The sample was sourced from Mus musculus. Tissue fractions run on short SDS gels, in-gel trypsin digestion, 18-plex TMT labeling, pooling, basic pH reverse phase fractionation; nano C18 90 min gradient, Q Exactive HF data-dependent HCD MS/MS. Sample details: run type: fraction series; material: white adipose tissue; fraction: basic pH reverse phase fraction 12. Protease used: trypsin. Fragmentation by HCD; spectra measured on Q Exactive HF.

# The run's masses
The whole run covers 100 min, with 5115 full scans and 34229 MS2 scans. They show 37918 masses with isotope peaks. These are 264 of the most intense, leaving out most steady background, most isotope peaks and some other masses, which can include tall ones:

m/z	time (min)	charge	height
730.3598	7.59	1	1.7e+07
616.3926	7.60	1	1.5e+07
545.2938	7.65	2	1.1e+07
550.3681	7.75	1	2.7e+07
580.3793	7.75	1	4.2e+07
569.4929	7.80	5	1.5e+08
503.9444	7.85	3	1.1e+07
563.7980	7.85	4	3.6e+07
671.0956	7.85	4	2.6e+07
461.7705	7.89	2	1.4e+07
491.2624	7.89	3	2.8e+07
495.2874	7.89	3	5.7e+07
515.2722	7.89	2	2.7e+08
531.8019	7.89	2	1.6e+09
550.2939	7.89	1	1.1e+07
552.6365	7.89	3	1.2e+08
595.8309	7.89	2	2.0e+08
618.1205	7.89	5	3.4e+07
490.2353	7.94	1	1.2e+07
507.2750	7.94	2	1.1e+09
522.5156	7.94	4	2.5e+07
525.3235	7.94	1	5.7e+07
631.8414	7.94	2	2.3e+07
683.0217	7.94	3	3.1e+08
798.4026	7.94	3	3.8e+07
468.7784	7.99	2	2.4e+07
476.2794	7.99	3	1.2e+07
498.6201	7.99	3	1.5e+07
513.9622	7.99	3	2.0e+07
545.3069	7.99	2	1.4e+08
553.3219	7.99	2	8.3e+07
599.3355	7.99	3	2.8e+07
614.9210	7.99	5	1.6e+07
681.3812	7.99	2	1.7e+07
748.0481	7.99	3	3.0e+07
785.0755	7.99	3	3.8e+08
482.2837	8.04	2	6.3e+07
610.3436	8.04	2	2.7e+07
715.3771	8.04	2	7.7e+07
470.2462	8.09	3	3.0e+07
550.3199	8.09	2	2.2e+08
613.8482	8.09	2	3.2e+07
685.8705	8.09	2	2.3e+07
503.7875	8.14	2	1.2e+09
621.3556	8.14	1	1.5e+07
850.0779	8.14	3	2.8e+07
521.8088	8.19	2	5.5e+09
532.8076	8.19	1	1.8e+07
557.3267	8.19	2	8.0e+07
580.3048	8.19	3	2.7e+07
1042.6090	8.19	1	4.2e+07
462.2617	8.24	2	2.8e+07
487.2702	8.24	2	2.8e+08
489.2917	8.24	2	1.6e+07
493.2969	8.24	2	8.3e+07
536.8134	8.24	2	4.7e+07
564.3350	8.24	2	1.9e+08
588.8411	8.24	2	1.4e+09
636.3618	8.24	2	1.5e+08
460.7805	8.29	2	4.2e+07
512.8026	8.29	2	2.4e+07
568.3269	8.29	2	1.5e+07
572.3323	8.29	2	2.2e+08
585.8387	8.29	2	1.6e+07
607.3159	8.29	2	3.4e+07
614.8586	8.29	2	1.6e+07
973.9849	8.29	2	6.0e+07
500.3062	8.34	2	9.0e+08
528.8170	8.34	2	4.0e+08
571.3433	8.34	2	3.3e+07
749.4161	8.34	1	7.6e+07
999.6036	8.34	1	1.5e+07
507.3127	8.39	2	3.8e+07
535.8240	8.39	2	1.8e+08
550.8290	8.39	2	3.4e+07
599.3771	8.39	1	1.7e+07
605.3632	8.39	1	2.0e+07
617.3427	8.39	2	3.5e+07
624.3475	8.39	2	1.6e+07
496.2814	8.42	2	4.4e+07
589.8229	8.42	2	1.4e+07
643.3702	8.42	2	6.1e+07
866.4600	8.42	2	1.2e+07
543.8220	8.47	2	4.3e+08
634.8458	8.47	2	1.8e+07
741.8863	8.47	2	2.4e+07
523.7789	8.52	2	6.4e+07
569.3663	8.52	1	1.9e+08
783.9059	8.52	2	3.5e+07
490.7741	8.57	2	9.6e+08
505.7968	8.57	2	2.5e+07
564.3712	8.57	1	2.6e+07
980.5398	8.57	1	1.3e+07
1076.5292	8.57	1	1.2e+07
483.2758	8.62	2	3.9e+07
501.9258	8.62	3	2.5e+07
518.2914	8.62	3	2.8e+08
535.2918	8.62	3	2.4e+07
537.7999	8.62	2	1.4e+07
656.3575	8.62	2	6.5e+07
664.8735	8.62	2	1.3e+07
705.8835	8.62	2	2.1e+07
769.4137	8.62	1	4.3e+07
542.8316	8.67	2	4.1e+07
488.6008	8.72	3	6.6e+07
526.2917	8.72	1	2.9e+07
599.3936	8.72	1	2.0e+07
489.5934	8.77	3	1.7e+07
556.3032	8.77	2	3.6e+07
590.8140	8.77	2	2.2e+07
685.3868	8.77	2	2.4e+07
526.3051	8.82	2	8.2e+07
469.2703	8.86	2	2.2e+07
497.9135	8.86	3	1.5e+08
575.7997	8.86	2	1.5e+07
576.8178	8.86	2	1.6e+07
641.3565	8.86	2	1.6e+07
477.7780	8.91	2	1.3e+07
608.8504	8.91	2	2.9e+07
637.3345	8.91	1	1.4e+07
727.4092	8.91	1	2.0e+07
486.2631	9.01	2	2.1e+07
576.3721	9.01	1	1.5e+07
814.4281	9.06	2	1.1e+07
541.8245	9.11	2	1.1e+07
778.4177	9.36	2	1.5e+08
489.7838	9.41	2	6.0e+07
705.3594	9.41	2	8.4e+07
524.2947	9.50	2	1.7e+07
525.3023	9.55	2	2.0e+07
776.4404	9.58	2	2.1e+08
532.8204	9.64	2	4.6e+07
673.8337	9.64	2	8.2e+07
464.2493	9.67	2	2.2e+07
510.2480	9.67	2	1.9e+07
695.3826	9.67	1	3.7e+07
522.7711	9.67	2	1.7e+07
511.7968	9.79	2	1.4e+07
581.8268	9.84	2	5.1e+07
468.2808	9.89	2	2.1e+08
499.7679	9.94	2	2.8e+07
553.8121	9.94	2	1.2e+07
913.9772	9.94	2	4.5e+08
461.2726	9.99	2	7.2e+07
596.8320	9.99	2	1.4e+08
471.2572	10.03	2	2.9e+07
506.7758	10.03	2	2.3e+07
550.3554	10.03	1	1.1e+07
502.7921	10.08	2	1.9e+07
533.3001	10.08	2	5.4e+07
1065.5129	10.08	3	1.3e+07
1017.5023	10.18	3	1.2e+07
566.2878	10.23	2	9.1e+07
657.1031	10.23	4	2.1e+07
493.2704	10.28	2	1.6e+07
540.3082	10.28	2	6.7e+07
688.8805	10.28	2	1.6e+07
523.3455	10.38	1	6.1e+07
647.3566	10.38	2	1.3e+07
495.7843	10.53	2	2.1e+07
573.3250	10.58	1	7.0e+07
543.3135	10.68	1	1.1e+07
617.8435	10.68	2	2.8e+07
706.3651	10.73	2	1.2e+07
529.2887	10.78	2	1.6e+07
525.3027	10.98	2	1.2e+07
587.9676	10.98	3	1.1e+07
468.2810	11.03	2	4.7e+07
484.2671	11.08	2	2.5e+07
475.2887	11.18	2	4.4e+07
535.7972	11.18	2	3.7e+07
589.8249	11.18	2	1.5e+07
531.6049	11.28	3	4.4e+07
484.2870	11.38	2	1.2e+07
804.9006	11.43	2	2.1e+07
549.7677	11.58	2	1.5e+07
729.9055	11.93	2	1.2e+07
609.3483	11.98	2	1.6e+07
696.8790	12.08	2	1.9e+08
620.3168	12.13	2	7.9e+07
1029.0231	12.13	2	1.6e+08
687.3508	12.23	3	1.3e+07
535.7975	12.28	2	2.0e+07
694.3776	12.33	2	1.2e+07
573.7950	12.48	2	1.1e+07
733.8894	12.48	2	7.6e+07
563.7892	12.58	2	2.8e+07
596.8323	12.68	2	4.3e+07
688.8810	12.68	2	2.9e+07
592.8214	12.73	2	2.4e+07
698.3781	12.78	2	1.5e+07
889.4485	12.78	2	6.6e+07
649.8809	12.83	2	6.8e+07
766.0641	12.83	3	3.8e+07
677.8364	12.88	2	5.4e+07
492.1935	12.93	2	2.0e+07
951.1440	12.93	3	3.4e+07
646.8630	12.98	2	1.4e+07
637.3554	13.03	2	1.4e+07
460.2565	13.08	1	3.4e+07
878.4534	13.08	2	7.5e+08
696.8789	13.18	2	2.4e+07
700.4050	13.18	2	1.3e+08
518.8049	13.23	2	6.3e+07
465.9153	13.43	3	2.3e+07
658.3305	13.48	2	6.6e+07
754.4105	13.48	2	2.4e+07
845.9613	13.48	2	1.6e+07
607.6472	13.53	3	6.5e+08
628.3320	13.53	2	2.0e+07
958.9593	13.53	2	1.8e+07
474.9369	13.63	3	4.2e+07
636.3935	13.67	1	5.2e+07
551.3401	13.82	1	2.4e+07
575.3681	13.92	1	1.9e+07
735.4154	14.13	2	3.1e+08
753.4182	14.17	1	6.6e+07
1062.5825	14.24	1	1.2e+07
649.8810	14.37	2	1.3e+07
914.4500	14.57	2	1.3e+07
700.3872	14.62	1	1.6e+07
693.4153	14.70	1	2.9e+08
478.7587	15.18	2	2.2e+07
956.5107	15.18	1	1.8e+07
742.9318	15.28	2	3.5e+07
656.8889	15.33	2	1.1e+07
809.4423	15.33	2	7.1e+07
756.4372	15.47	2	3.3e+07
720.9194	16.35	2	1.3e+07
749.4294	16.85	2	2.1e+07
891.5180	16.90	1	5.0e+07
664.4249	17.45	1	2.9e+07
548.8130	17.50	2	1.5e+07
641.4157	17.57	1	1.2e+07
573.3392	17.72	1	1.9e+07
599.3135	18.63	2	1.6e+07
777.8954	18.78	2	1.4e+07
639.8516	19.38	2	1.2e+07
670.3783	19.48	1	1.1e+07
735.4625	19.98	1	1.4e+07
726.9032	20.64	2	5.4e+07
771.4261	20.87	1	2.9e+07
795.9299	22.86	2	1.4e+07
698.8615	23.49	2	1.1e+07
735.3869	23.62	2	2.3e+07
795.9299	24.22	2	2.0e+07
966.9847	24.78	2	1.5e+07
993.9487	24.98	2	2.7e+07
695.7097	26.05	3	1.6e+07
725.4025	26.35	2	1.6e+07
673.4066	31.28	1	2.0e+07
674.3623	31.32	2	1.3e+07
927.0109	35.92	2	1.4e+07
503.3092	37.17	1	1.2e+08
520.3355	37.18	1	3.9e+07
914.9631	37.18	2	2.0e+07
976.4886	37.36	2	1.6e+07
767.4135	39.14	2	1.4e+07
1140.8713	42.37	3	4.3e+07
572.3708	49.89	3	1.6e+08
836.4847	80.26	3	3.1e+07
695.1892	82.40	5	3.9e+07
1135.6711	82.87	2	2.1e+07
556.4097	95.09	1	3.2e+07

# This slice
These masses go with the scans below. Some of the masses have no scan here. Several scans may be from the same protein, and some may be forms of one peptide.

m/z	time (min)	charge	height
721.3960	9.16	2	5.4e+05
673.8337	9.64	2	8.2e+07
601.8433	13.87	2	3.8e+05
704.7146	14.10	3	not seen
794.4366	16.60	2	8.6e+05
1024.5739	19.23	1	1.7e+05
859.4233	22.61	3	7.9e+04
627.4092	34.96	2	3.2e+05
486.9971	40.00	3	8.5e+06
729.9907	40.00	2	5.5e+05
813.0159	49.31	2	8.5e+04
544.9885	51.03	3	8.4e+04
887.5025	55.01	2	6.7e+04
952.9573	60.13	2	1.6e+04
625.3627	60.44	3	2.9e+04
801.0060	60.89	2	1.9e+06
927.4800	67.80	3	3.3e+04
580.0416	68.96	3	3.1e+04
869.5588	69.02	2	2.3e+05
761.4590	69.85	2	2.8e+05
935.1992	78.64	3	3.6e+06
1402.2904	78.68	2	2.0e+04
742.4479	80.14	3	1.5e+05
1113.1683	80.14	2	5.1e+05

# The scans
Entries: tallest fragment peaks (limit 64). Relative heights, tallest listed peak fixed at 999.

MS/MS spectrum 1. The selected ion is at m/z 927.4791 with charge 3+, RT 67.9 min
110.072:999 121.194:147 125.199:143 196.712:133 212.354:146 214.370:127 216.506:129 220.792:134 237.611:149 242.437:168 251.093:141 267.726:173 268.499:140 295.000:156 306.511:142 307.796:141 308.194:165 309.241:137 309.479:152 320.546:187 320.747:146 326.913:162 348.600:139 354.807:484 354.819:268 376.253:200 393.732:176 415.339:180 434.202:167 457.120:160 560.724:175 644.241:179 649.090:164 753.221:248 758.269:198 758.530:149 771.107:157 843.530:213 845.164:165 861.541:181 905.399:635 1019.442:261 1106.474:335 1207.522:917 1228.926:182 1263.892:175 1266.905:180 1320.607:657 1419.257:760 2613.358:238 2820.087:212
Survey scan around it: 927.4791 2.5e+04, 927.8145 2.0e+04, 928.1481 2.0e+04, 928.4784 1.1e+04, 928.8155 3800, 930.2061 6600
Marked peaks:
110.072 imm H
376.253 b1
434.202 y4
843.530 b6-H2O
861.541 b6
905.399 y9
1019.442 y10
1106.474 y11
1207.522 y12
1320.607 y13
Sequence: [TMTpro]-ALVSSVIDSFHITSNPSASESGDR
How sure: probable, 90%

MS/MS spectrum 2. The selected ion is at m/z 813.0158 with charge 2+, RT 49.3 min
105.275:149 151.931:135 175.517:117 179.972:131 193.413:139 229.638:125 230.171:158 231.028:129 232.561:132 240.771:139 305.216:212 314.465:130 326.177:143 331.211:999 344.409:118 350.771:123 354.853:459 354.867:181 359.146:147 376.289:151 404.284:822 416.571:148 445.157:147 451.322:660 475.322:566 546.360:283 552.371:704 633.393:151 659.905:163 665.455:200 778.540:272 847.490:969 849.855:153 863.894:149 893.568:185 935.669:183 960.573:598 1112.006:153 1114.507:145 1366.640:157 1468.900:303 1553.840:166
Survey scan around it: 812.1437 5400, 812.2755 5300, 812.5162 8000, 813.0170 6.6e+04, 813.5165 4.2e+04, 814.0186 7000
Marked peaks:
305.216 tag ion
376.289 a1
404.284 b1
451.322 y1
475.322 b2
546.360 b3
552.371 y2
633.393 b4
665.455 y3
778.540 y4
847.490 b6
893.568 y5
960.573 b7
Sequence: [TMTpro]-VAASVDLITK[TMTpro]
How sure: secure, 99%

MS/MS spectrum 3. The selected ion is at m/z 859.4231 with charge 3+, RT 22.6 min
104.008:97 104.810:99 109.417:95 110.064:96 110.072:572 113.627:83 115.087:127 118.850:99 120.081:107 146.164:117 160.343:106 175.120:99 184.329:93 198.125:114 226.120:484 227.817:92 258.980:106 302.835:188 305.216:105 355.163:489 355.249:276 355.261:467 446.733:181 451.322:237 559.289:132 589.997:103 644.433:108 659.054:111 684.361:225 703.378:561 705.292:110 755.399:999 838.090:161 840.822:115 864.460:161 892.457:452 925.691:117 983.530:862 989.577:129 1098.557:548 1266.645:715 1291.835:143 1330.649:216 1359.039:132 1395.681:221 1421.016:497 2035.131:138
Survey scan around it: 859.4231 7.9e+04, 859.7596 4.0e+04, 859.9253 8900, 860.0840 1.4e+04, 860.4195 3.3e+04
Marked peaks:
110.072 imm H
175.120 y1
305.216 tag ion
355.163 internal PQE
446.733 b5 2+
559.289 b7 2+
684.361 b3
755.399 b4
838.090 prec-CH4SO 3+
864.460 a5
892.457 b5
983.530 y9-CH4SO
1330.649 y12
Sequence: [TMTpro]-YSEAHPQEPADGQEVLQAM[Oxidation]R
How sure: probable, 90%

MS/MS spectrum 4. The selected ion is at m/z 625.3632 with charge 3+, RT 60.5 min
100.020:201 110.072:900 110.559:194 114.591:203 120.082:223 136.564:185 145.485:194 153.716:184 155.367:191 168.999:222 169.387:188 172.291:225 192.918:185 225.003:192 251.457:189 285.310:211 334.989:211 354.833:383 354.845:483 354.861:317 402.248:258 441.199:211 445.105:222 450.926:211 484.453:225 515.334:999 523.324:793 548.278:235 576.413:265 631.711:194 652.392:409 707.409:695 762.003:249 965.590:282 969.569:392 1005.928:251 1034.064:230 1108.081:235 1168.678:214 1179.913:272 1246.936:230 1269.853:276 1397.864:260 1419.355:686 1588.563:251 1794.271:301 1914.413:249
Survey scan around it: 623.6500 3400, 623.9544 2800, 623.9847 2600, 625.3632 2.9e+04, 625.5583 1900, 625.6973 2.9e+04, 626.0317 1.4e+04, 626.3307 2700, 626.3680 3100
Marked peaks:
110.072 imm H
120.082 imm F
402.248 y4
515.334 y5
523.324 b2
652.392 y6
707.409 b4
969.569 y9
Sequence: [TMTpro]-FAPSPTGFLHLGGLR
How sure: probable, 90%

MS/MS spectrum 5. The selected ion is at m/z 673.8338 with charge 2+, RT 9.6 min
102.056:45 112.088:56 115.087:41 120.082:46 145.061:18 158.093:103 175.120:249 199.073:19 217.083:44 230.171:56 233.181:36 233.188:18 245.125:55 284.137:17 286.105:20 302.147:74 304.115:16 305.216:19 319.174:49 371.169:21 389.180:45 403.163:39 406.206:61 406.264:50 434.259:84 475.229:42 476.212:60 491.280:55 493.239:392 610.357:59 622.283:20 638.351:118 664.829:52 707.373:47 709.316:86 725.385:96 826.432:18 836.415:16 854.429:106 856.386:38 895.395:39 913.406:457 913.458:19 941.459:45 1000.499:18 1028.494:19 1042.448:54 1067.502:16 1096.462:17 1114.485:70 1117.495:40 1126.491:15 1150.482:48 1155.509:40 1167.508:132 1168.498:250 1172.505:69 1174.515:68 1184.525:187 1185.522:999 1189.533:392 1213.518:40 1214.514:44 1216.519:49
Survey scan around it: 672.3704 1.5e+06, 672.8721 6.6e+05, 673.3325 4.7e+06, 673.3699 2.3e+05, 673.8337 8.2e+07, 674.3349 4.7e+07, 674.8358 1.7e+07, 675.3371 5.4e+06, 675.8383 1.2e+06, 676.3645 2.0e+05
Marked peaks:
102.056 imm E
112.088 imm R-NH3
120.082 imm F
145.061 internal SG
158.093 y1-NH3
175.120 y1
199.073 internal SE-H2O
217.083 internal SE
245.125 y2-NH3
286.105 internal SES-H2O
302.147 y3-NH3
304.115 internal SES
305.216 tag ion
319.174 y3
389.180 y4-NH3
406.206 y4
406.264 a1
434.259 b1
475.229 y5-H2O
476.212 y5-NH3
491.280 b2
493.239 y5
610.357 a3
622.283 y6
638.351 b3
664.829 prec-H2O 2+
707.373 b4-H2O
709.316 y7
725.385 b4
826.432 a5
836.415 b5-H2O
854.429 b5
856.386 y8
895.395 y9-H2O
913.406 y9
913.458 a6
941.459 b6
1000.499 a7
1028.494 b7
1067.502 b8-H2O
Sequence: [TMTpro]-EGFSESSGSR
How sure: secure, 99%

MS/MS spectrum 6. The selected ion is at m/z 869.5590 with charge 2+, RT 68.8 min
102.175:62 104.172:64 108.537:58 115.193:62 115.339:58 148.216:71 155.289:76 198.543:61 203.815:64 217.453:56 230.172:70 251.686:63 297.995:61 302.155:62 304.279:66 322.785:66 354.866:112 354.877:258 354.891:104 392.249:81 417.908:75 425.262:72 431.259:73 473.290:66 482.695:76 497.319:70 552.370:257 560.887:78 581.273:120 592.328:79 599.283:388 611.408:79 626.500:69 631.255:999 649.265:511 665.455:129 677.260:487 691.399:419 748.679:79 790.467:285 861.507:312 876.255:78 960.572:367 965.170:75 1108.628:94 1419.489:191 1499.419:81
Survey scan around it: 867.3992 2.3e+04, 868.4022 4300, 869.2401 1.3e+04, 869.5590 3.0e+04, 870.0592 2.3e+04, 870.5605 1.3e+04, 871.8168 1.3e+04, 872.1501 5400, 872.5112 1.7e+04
Marked peaks:
392.249 b1
552.370 y2
592.328 b3
665.455 y3
691.399 b4
790.467 b5
861.507 b6
960.572 b7
Sequence: [TMTpro]-SEAVVAVLLTK[TMTpro]
How sure: secure, 99%

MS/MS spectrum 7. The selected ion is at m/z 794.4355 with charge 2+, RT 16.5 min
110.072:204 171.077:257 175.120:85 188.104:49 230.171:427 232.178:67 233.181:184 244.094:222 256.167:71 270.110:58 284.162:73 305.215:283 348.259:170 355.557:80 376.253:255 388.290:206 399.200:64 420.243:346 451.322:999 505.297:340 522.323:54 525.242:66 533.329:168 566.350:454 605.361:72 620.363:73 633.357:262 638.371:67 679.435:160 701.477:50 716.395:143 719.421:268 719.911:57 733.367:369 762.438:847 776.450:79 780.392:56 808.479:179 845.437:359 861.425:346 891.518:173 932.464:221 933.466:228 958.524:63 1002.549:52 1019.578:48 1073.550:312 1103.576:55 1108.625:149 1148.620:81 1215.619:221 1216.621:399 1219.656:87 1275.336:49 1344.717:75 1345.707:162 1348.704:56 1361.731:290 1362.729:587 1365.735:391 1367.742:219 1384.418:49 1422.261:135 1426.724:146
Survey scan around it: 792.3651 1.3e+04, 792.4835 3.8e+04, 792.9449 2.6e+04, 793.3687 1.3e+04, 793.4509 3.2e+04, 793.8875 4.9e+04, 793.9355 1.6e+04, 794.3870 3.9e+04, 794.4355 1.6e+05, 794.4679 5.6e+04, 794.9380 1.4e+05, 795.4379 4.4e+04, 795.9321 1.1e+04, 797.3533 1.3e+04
Marked peaks:
305.215 tag ion
348.259 a1
376.253 b1
451.322 y1
505.297 b2
566.350 y2
605.361 a3
633.357 b3
679.435 y3
716.395 b4-CH4SO
762.438 prec-CH4SO 2+
780.392 b4
808.479 y4
845.437 b5-CH4SO
891.518 y5-CH4SO
958.524 b6-CH4SO
1019.578 y6-CH4SO
1073.550 b7-CH4SO
1148.620 y7-CH4SO
Sequence: [TMTpro]-AEQM[Oxidation]ELDK[TMTpro]
How sure: secure, 99%

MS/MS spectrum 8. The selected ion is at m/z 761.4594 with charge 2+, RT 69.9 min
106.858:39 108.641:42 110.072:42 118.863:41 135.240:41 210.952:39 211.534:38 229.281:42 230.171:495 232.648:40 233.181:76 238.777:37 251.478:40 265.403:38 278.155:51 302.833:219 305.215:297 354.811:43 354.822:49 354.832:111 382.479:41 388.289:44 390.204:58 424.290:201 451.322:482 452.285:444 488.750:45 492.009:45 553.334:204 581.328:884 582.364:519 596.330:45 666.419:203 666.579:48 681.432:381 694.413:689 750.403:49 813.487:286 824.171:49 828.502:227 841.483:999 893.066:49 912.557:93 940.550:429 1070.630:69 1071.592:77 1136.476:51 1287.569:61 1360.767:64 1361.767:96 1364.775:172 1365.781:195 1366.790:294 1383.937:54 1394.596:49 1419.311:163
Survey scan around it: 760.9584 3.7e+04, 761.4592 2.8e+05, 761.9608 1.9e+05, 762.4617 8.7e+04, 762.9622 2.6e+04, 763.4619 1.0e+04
Marked peaks:
305.215 tag ion
390.204 internal ELF
424.290 a1
451.322 y1
452.285 b1
553.334 a2
581.328 b2
582.364 y2
666.419 a3
681.432 y3
694.413 b3
813.487 a4
828.502 y4
841.483 b4
912.557 a5
940.550 b5
1070.630 y6
1071.592 b6
Sequence: [TMTpro]-FELFVMK[TMTpro]
How sure: secure, 99%

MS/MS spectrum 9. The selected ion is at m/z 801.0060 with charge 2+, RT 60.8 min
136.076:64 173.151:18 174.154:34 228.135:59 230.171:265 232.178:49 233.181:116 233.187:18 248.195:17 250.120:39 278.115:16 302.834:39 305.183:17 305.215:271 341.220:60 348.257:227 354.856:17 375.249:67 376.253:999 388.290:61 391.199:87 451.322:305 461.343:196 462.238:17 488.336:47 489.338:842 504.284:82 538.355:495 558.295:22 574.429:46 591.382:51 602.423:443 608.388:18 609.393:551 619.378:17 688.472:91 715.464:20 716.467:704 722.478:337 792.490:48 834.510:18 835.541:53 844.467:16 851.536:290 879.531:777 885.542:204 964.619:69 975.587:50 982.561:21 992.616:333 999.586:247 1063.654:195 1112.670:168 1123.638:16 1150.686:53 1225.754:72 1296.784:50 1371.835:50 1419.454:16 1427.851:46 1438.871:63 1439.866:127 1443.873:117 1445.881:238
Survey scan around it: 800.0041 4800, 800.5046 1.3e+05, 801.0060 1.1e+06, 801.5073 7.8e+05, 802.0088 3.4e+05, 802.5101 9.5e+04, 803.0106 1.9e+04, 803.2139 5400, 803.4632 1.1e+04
Marked peaks:
136.076 imm Y
228.135 internal LN
250.120 internal NY-CO
278.115 internal NY
305.215 tag ion
341.220 internal ILN
348.257 a1
376.253 b1
391.199 internal LNY
451.322 y1
461.343 a2
462.238 internal NYIA
489.338 b2
504.284 internal ILNY
538.355 y2
574.429 a3
591.382 y3-H2O
602.423 b3
609.393 y3
688.472 a4
716.467 b4
722.478 y4
792.490 prec-NH3 2+
851.536 a5
879.531 b5
885.542 y5
964.619 a6
975.587 b6-NH3
982.561 y6-NH3
992.616 b6
999.586 y6
1063.654 b7
1112.670 y7
1150.686 b8
1225.754 y8
Sequence: [TMTpro]-AILNYIASK[TMTpro]
How sure: secure, 99%

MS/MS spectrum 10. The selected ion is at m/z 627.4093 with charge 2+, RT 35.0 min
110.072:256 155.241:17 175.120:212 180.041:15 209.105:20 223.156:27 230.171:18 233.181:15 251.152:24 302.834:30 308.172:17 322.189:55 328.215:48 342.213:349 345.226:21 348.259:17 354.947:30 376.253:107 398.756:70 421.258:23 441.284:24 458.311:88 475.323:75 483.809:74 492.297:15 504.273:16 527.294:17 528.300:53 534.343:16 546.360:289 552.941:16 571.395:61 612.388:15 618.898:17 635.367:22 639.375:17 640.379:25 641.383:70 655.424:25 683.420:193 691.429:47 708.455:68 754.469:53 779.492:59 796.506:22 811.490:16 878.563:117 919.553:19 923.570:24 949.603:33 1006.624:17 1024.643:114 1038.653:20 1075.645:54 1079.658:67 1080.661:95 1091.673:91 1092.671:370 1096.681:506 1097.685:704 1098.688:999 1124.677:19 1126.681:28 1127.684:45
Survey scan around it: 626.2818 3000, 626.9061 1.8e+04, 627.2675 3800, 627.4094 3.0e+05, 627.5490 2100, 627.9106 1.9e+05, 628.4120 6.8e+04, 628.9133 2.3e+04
Marked peaks:
110.072 imm H
175.120 y1
308.172 internal VAH
322.189 internal AHI
342.213 b4 2+
345.226 y3
348.259 a1
376.253 b1
398.756 b5 2+
421.258 internal VAHI
441.284 y4-NH3
458.311 y4
475.323 b2
483.809 b7 2+
546.360 b3
571.395 y5
618.898 prec-NH3 2+
655.424 a4
683.420 b4
691.429 y6-NH3
708.455 y6
779.492 y7
796.506 b5
878.563 y8
Sequence: [TMTpro]-AVAHILGIR
How sure: secure, 99%

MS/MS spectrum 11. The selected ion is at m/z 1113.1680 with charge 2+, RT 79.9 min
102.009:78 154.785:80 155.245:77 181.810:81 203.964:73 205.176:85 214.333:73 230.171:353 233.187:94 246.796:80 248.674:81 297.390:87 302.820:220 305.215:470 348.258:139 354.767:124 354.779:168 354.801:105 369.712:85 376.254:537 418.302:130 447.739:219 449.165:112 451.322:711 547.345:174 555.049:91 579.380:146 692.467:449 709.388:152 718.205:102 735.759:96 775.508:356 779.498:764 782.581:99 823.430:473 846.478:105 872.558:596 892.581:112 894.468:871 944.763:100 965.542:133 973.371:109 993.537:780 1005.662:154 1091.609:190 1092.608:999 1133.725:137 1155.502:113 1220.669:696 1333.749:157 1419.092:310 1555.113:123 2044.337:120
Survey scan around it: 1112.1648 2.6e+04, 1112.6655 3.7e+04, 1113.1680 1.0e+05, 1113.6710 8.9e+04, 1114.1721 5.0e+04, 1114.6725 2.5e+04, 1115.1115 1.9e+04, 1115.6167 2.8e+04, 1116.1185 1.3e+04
Marked peaks:
305.215 tag ion
348.258 a1
376.254 b1
451.322 y1
579.380 y2
692.467 y3
709.388 b4
779.498 y4
823.430 b5
892.581 y5
894.468 b6
965.542 a7
993.537 b7
1005.662 y6
1092.608 b8
1133.725 y7
1220.669 b9
1333.749 b10
Sequence: [TMTpro]-AFGENAVVQLISLQK[TMTpro]
How sure: secure, 99%

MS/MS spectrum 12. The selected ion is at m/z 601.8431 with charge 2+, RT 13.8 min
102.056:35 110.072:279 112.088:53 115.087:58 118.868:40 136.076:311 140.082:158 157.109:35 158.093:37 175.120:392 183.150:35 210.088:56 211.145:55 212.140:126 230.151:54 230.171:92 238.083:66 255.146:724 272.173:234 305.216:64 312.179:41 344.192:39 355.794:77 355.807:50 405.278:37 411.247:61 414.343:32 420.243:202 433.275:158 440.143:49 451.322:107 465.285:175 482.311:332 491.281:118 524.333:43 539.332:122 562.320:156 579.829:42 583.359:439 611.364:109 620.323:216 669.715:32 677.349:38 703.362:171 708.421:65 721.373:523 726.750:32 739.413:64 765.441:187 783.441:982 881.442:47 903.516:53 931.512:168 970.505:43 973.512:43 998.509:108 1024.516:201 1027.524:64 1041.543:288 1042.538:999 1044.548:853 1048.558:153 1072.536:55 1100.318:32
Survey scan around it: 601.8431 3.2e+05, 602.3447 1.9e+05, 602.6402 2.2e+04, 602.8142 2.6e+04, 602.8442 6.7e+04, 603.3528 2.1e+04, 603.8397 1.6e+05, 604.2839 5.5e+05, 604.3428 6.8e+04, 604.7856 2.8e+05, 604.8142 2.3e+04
Marked peaks:
102.056 imm E
112.088 imm R-NH3
157.109 y1-H2O
158.093 y1-NH3
175.120 y1
183.150 internal PL-CO
211.145 internal PL
255.146 y2-NH3
272.173 y2
305.216 tag ion
420.243 b1
465.285 y4-NH3
482.311 y4
491.281 b2
583.359 y5
620.323 b3
703.362 b4-H2O
721.373 b4
783.441 y7
903.516 a6
931.512 b6
Sequence: [TMTpro]-DAETPLPR
How sure: secure, 99%

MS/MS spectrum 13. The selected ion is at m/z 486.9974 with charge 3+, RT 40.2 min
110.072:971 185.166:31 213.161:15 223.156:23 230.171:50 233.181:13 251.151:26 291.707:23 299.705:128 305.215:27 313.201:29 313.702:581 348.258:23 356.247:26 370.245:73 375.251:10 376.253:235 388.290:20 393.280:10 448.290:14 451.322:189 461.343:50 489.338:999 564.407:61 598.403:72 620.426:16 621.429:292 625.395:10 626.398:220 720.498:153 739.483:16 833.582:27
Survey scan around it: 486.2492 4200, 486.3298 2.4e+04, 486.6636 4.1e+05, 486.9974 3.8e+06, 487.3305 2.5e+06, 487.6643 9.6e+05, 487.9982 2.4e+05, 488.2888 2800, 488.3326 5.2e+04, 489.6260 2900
Marked peaks:
110.072 imm H
185.166 internal LV-CO
213.161 internal LV
223.156 internal LH-CO
251.151 internal LH
305.215 tag ion
313.702 b3 2+
348.258 a1
370.245 b4 2+
376.253 b1
448.290 b6 2+
451.322 y1
461.343 a2
489.338 b2
564.407 y2
598.403 a3
621.429 y3
626.398 b3
720.498 y4
739.483 b4
833.582 y5
Sequence: [TMTpro]-ALHLVGLK[TMTpro]
How sure: secure, 99%

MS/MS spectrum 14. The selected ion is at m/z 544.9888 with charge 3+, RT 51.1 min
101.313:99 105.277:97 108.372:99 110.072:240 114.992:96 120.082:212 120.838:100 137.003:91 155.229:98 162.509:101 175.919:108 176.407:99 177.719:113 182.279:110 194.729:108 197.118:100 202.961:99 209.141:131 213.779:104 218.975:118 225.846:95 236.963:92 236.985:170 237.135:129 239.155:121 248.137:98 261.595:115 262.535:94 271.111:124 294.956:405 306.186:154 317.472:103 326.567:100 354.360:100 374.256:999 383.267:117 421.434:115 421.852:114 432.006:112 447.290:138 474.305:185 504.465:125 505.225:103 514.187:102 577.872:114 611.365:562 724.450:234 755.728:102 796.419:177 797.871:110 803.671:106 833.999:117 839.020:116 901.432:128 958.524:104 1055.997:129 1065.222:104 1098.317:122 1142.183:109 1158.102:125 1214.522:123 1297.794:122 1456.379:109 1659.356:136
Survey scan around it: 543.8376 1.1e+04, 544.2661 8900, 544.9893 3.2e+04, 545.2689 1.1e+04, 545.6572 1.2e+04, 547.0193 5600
Marked peaks:
110.072 imm H
120.082 imm F
306.186 y5 2+
447.290 b2
474.305 y4
611.365 y5
724.450 y6
796.419 b5
Sequence: [TMTpro]-AAFDSLLHVTVR
How sure: probable, 90%

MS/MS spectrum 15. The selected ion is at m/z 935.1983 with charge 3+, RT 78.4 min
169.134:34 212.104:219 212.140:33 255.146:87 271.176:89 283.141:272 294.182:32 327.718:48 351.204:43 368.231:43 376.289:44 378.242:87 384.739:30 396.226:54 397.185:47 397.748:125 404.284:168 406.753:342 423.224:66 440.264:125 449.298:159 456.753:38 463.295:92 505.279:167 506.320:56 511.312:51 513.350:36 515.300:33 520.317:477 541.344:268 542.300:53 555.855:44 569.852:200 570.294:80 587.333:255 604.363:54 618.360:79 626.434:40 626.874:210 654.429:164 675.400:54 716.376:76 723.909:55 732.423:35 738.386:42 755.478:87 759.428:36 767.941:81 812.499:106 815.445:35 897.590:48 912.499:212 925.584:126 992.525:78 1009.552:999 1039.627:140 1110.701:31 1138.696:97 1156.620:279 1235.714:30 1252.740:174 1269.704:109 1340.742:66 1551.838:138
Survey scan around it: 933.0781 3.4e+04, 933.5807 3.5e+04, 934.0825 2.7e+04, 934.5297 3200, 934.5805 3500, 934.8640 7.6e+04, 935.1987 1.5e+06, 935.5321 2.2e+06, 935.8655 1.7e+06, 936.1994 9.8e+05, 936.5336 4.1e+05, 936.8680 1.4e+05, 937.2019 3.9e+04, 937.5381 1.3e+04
Marked peaks:
212.104 internal NP
255.146 y2-NH3
271.176 b2 2+
283.141 internal PNA
294.182 internal PPV
327.718 b3 2+
376.289 a1
378.242 b4 2+
396.226 internal PNAL
397.185 internal NPNA
397.748 b5-H2O 2+
404.284 b1
406.753 b5 2+
423.224 internal PPVE
440.264 y4
456.753 y8 2+
463.295 b6 2+
505.279 y9 2+
511.312 b7-H2O 2+
513.350 a2
520.317 b7 2+
541.344 b2
569.852 b8 2+
570.294 internal PPVEF
587.333 y5
618.360 b9-NH3 2+
626.434 a3
626.874 b9 2+
654.429 b3
675.400 b10 2+
716.376 y6
723.909 b11-NH3 2+
732.423 b11 2+
755.478 b4
759.428 b12-NH3 2+
767.941 b12 2+
812.499 b5
815.445 y7
897.590 a6
912.499 y8
925.584 b6
992.525 y9-NH3
1009.552 y9
1039.627 b7
1110.701 a8
1138.696 b8
1156.620 y10
1235.714 b9-NH3
1252.740 b9
1269.704 y11
1340.742 y12
1551.838 y14
Sequence: [TMTpro]-VHLTGINVNPNALFPPVEFPAPR
How sure: secure, 99%

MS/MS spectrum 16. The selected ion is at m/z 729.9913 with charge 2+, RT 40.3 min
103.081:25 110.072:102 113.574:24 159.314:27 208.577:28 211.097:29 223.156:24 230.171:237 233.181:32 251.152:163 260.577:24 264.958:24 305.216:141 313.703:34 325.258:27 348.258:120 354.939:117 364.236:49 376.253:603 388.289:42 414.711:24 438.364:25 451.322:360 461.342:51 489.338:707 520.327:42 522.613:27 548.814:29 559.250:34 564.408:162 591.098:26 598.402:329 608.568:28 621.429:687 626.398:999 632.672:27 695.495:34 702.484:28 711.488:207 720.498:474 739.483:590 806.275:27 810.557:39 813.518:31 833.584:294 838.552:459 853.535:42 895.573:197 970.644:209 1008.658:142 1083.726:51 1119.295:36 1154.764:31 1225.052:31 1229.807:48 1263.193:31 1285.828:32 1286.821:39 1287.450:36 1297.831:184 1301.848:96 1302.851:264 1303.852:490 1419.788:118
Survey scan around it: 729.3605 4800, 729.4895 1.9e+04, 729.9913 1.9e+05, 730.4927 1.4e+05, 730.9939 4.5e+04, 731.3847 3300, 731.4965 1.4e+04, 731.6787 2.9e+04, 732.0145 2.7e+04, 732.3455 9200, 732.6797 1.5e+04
The same neutral mass as scan 13, in a different charge state and at about the same time. The peaks in common include that scan's b2, b3, b4, y1, y2, y3, y4 and y5.
Marked peaks:
110.072 imm H
223.156 internal LH-CO
251.152 internal LH
305.216 tag ion
348.258 a1
364.236 internal LHL
376.253 b1
451.322 y1
461.342 a2
489.338 b2
564.408 y2
598.402 a3
621.429 y3
626.398 b3
702.484 y4-H2O
711.488 a4
720.498 y4
739.483 b4
810.557 a5
833.584 y5
838.552 b5
895.573 b6
970.644 y6
1008.658 b7
1083.726 y7
Sequence: [TMTpro]-ALHLVGLK[TMTpro]
How sure: secure, 99%

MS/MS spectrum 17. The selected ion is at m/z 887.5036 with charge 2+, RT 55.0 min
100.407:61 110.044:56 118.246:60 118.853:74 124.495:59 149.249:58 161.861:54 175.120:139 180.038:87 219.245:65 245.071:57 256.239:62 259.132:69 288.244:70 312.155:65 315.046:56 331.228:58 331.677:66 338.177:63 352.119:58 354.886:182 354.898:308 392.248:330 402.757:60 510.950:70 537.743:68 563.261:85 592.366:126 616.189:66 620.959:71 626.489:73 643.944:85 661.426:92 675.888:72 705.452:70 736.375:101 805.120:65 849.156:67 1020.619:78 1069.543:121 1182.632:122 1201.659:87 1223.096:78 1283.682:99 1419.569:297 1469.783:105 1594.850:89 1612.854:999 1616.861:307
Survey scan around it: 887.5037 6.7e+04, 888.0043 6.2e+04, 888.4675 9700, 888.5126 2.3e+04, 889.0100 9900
Marked peaks:
175.120 y1
392.248 b1
563.261 y5-NH3
592.366 b3
705.452 b4
736.375 y7
1020.619 b7-H2O
1069.543 y10
1182.632 y11
1283.682 y12
Sequence: [TMTpro]-SVTIFSVGVYGANR
How sure: probable, 90%

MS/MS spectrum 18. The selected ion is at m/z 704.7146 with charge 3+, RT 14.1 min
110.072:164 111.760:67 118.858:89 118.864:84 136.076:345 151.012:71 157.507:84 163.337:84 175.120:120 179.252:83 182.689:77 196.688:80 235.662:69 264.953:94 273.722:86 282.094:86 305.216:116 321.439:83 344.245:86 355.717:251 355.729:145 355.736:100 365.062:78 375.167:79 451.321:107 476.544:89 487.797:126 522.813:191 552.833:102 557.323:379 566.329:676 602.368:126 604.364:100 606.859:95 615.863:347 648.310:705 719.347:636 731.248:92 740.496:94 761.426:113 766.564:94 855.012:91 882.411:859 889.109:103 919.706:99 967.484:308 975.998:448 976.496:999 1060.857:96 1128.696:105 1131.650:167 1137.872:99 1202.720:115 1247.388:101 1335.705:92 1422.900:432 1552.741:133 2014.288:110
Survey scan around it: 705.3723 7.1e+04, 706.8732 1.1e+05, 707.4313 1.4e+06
Marked peaks:
136.076 imm Y
175.120 y1
305.216 tag ion
355.736 b4-H2O 2+
522.813 b8 2+
557.323 b9-H2O 2+
566.329 b9 2+
606.859 b10-H2O 2+
615.863 b10 2+
648.310 y8
719.347 y9
761.426 b13 2+
882.411 y10
1131.650 b9
1552.741 y18
Sequence: [TMTpro]-VRPASSAASVYAGAGGSGSR
How sure: probable, 90%

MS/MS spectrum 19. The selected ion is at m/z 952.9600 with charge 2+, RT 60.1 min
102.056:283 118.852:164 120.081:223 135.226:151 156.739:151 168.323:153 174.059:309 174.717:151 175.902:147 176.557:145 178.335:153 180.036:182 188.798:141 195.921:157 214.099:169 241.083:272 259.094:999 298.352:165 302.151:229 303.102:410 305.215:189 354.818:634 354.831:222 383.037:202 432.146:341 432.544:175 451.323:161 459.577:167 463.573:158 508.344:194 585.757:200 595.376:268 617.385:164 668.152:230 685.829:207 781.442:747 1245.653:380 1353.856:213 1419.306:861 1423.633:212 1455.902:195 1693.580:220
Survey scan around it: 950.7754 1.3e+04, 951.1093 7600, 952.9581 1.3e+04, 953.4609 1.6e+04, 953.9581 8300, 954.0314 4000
Marked peaks:
102.056 imm E
120.081 imm F
174.059 b1
302.151 internal PGF
303.102 b2
305.215 tag ion
432.146 b3
451.323 y1
508.344 y2
595.376 y3
781.442 y5
1245.653 y9
Sequence: [Acetyl]-MEEEVPGFYGESGK[TMTpro]
How sure: secure, 99%

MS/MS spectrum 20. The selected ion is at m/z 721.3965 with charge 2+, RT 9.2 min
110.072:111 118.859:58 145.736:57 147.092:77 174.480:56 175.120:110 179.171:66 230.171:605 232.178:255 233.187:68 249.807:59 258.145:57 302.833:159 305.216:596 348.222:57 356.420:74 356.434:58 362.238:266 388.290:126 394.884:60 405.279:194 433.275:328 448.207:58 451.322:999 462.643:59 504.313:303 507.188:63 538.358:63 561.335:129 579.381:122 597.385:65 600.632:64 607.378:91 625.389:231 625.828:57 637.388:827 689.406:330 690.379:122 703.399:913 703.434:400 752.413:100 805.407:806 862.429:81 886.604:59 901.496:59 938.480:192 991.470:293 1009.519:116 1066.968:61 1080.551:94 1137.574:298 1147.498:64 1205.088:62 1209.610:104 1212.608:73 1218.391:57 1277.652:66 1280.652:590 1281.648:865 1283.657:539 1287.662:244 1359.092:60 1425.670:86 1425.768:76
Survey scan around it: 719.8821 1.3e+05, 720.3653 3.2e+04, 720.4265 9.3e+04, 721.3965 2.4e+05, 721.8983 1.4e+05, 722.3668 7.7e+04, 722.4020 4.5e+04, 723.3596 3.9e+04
Marked peaks:
305.216 tag ion
362.238 b1
405.279 a2
433.275 b2
451.322 y1
504.313 b3
561.335 b4
637.388 y3
690.379 b5
752.413 y4
805.407 b6
862.429 b7
938.480 y6
991.470 b8
1009.519 y7
1080.551 y8
Sequence: [TMTpro]-GAAGEDGEK[TMTpro]
How sure: secure, 99%

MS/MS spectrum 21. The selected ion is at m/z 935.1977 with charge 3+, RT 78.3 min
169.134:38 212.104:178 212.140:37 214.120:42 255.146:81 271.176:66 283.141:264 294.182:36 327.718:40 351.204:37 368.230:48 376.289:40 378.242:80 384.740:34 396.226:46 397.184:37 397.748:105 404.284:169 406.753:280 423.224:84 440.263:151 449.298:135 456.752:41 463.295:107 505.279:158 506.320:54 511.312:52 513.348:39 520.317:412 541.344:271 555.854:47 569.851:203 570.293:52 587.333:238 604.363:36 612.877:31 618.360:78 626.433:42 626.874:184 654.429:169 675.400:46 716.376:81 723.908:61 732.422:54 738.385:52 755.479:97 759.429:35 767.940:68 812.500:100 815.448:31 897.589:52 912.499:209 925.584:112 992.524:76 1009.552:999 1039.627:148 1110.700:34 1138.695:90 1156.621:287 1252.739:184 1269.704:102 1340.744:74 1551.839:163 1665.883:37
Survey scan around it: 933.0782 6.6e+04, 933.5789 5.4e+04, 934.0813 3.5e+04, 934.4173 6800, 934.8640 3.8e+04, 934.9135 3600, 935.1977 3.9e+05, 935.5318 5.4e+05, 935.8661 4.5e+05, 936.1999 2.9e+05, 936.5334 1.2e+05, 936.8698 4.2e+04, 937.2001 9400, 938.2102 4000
The same precursor as scan 15 and at about the same time. Shared peaks include scan 15's y8, y8 2+, y9, y9 2+, y10, y11, y12 and y14.
Marked peaks:
212.104 internal NP
214.120 internal NV
255.146 y2-NH3
271.176 b2 2+
283.141 internal PNA
294.182 internal PPV
327.718 b3 2+
376.289 a1
378.242 b4 2+
396.226 internal PNAL
397.184 internal NPNA
397.748 b5-H2O 2+
404.284 b1
406.753 b5 2+
423.224 internal PPVE
440.263 y4
456.752 y8 2+
463.295 b6 2+
505.279 y9 2+
511.312 b7-H2O 2+
513.348 a2
520.317 b7 2+
541.344 b2
569.851 b8 2+
570.293 internal PPVEF
587.333 y5
618.360 b9-NH3 2+
626.433 a3
626.874 b9 2+
654.429 b3
675.400 b10 2+
716.376 y6
723.908 b11-NH3 2+
732.422 b11 2+
755.479 b4
759.429 b12-NH3 2+
767.940 b12 2+
812.500 b5
815.448 y7
897.589 a6
912.499 y8
925.584 b6
992.524 y9-NH3
1009.552 y9
1039.627 b7
1110.700 a8
1138.695 b8
1156.621 y10
1252.739 b9
1269.704 y11
1340.744 y12
1551.839 y14
1665.883 y15
Sequence: [TMTpro]-VHLTGINVNPNALFPPVEFPAPR
How sure: secure, 99%

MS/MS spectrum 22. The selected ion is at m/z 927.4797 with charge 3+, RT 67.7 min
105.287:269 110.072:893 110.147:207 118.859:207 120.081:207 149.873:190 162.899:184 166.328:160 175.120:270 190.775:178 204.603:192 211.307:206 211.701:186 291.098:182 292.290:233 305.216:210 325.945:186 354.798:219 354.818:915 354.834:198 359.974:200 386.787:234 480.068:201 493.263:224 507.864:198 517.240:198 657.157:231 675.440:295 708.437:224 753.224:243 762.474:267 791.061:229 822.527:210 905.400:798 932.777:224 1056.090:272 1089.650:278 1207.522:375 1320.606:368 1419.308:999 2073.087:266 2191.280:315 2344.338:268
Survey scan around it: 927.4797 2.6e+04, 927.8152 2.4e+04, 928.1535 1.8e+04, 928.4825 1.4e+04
Same precursor as scan 1 and at about the same time. Shared peaks include scan 1's y9, y12 and y13.
Marked peaks:
110.072 imm H
120.081 imm F
175.120 y1
305.216 tag ion
675.440 b4
762.474 b5
905.400 y9
1089.650 b8
1207.522 y12
1320.606 y13
Sequence: [TMTpro]-ALVSSVIDSFHITSNPSASESGDR
How sure: probable, 90%

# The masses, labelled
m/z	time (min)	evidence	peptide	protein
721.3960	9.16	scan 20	[TMTpro]-GAAGEDGEK[TMTpro]	Col6a5
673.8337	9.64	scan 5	[TMTpro]-EGFSESSGSR	Col6a5
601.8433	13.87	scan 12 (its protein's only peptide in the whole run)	[TMTpro]-DAETPLPR	Atp6v0a4 (rests on one peptide)
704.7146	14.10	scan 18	[TMTpro]-VRPASSAASVYAGAGGSGSR	Krt18 (or a close relative)
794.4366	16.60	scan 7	[TMTpro]-AEQM[Oxidation]ELDK[TMTpro]	Col6a5
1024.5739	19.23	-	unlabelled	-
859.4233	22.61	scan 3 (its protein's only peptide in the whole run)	[TMTpro]-YSEAHPQEPADGQEVLQAM[Oxidation]R	Qsox1 (rests on one peptide)
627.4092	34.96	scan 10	[TMTpro]-AVAHILGIR	Fasn
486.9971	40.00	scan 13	[TMTpro]-ALHLVGLK[TMTpro]	Fasn
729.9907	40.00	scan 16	[TMTpro]-ALHLVGLK[TMTpro]	Fasn
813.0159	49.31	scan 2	[TMTpro]-VAASVDLITK[TMTpro]	Fasn
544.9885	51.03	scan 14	[TMTpro]-AAFDSLLHVTVR	Col6a5
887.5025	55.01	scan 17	[TMTpro]-SVTIFSVGVYGANR	Col6a5
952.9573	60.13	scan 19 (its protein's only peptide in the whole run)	[Acetyl]-MEEEVPGFYGESGK[TMTpro]	Rcbtb2 (rests on one peptide)
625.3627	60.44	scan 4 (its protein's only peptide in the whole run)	[TMTpro]-FAPSPTGFLHLGGLR	Ears2 (rests on one peptide)
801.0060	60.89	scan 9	[TMTpro]-AILNYIASK[TMTpro]	Gsta3
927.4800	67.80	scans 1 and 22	[TMTpro]-ALVSSVIDSFHITSNPSASESGDR	Col6a5
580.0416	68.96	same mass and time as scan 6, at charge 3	[TMTpro]-SEAVVAVLLTK[TMTpro]	Fasn
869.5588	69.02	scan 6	[TMTpro]-SEAVVAVLLTK[TMTpro]	Fasn
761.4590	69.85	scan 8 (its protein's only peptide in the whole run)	[TMTpro]-FELFVMK[TMTpro]	Kars1 (rests on one peptide)
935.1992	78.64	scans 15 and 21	[TMTpro]-VHLTGINVNPNALFPPVEFPAPR	Fasn
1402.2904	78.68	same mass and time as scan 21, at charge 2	[TMTpro]-VHLTGINVNPNALFPPVEFPAPR	Fasn
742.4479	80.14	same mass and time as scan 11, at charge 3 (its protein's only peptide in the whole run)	[TMTpro]-AFGENAVVQLISLQK[TMTpro]	Vwa5a (rests on one peptide)
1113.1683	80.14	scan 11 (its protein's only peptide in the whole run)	[TMTpro]-AFGENAVVQLISLQK[TMTpro]	Vwa5a (rests on one peptide)

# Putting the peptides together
- Scans 1, 5, 7, 14, 17, 20 and 22: 6 peptides of Collagen alpha-5(VI) chain (Col6a5, A6H584). These scans cover residues 356-365, 457-464, 787-800, 1298-1309, 1532-1540 and 2017-2040 of its 2640 residues.
- Scans 2, 6, 10, 13, 15, 16 and 21: 5 peptides of Fatty acid synthase (Fasn, P19096). These scans cover residues 225-235, 803-825, 1379-1386, 2124-2132 and 2390-2399 of its 2504 residues.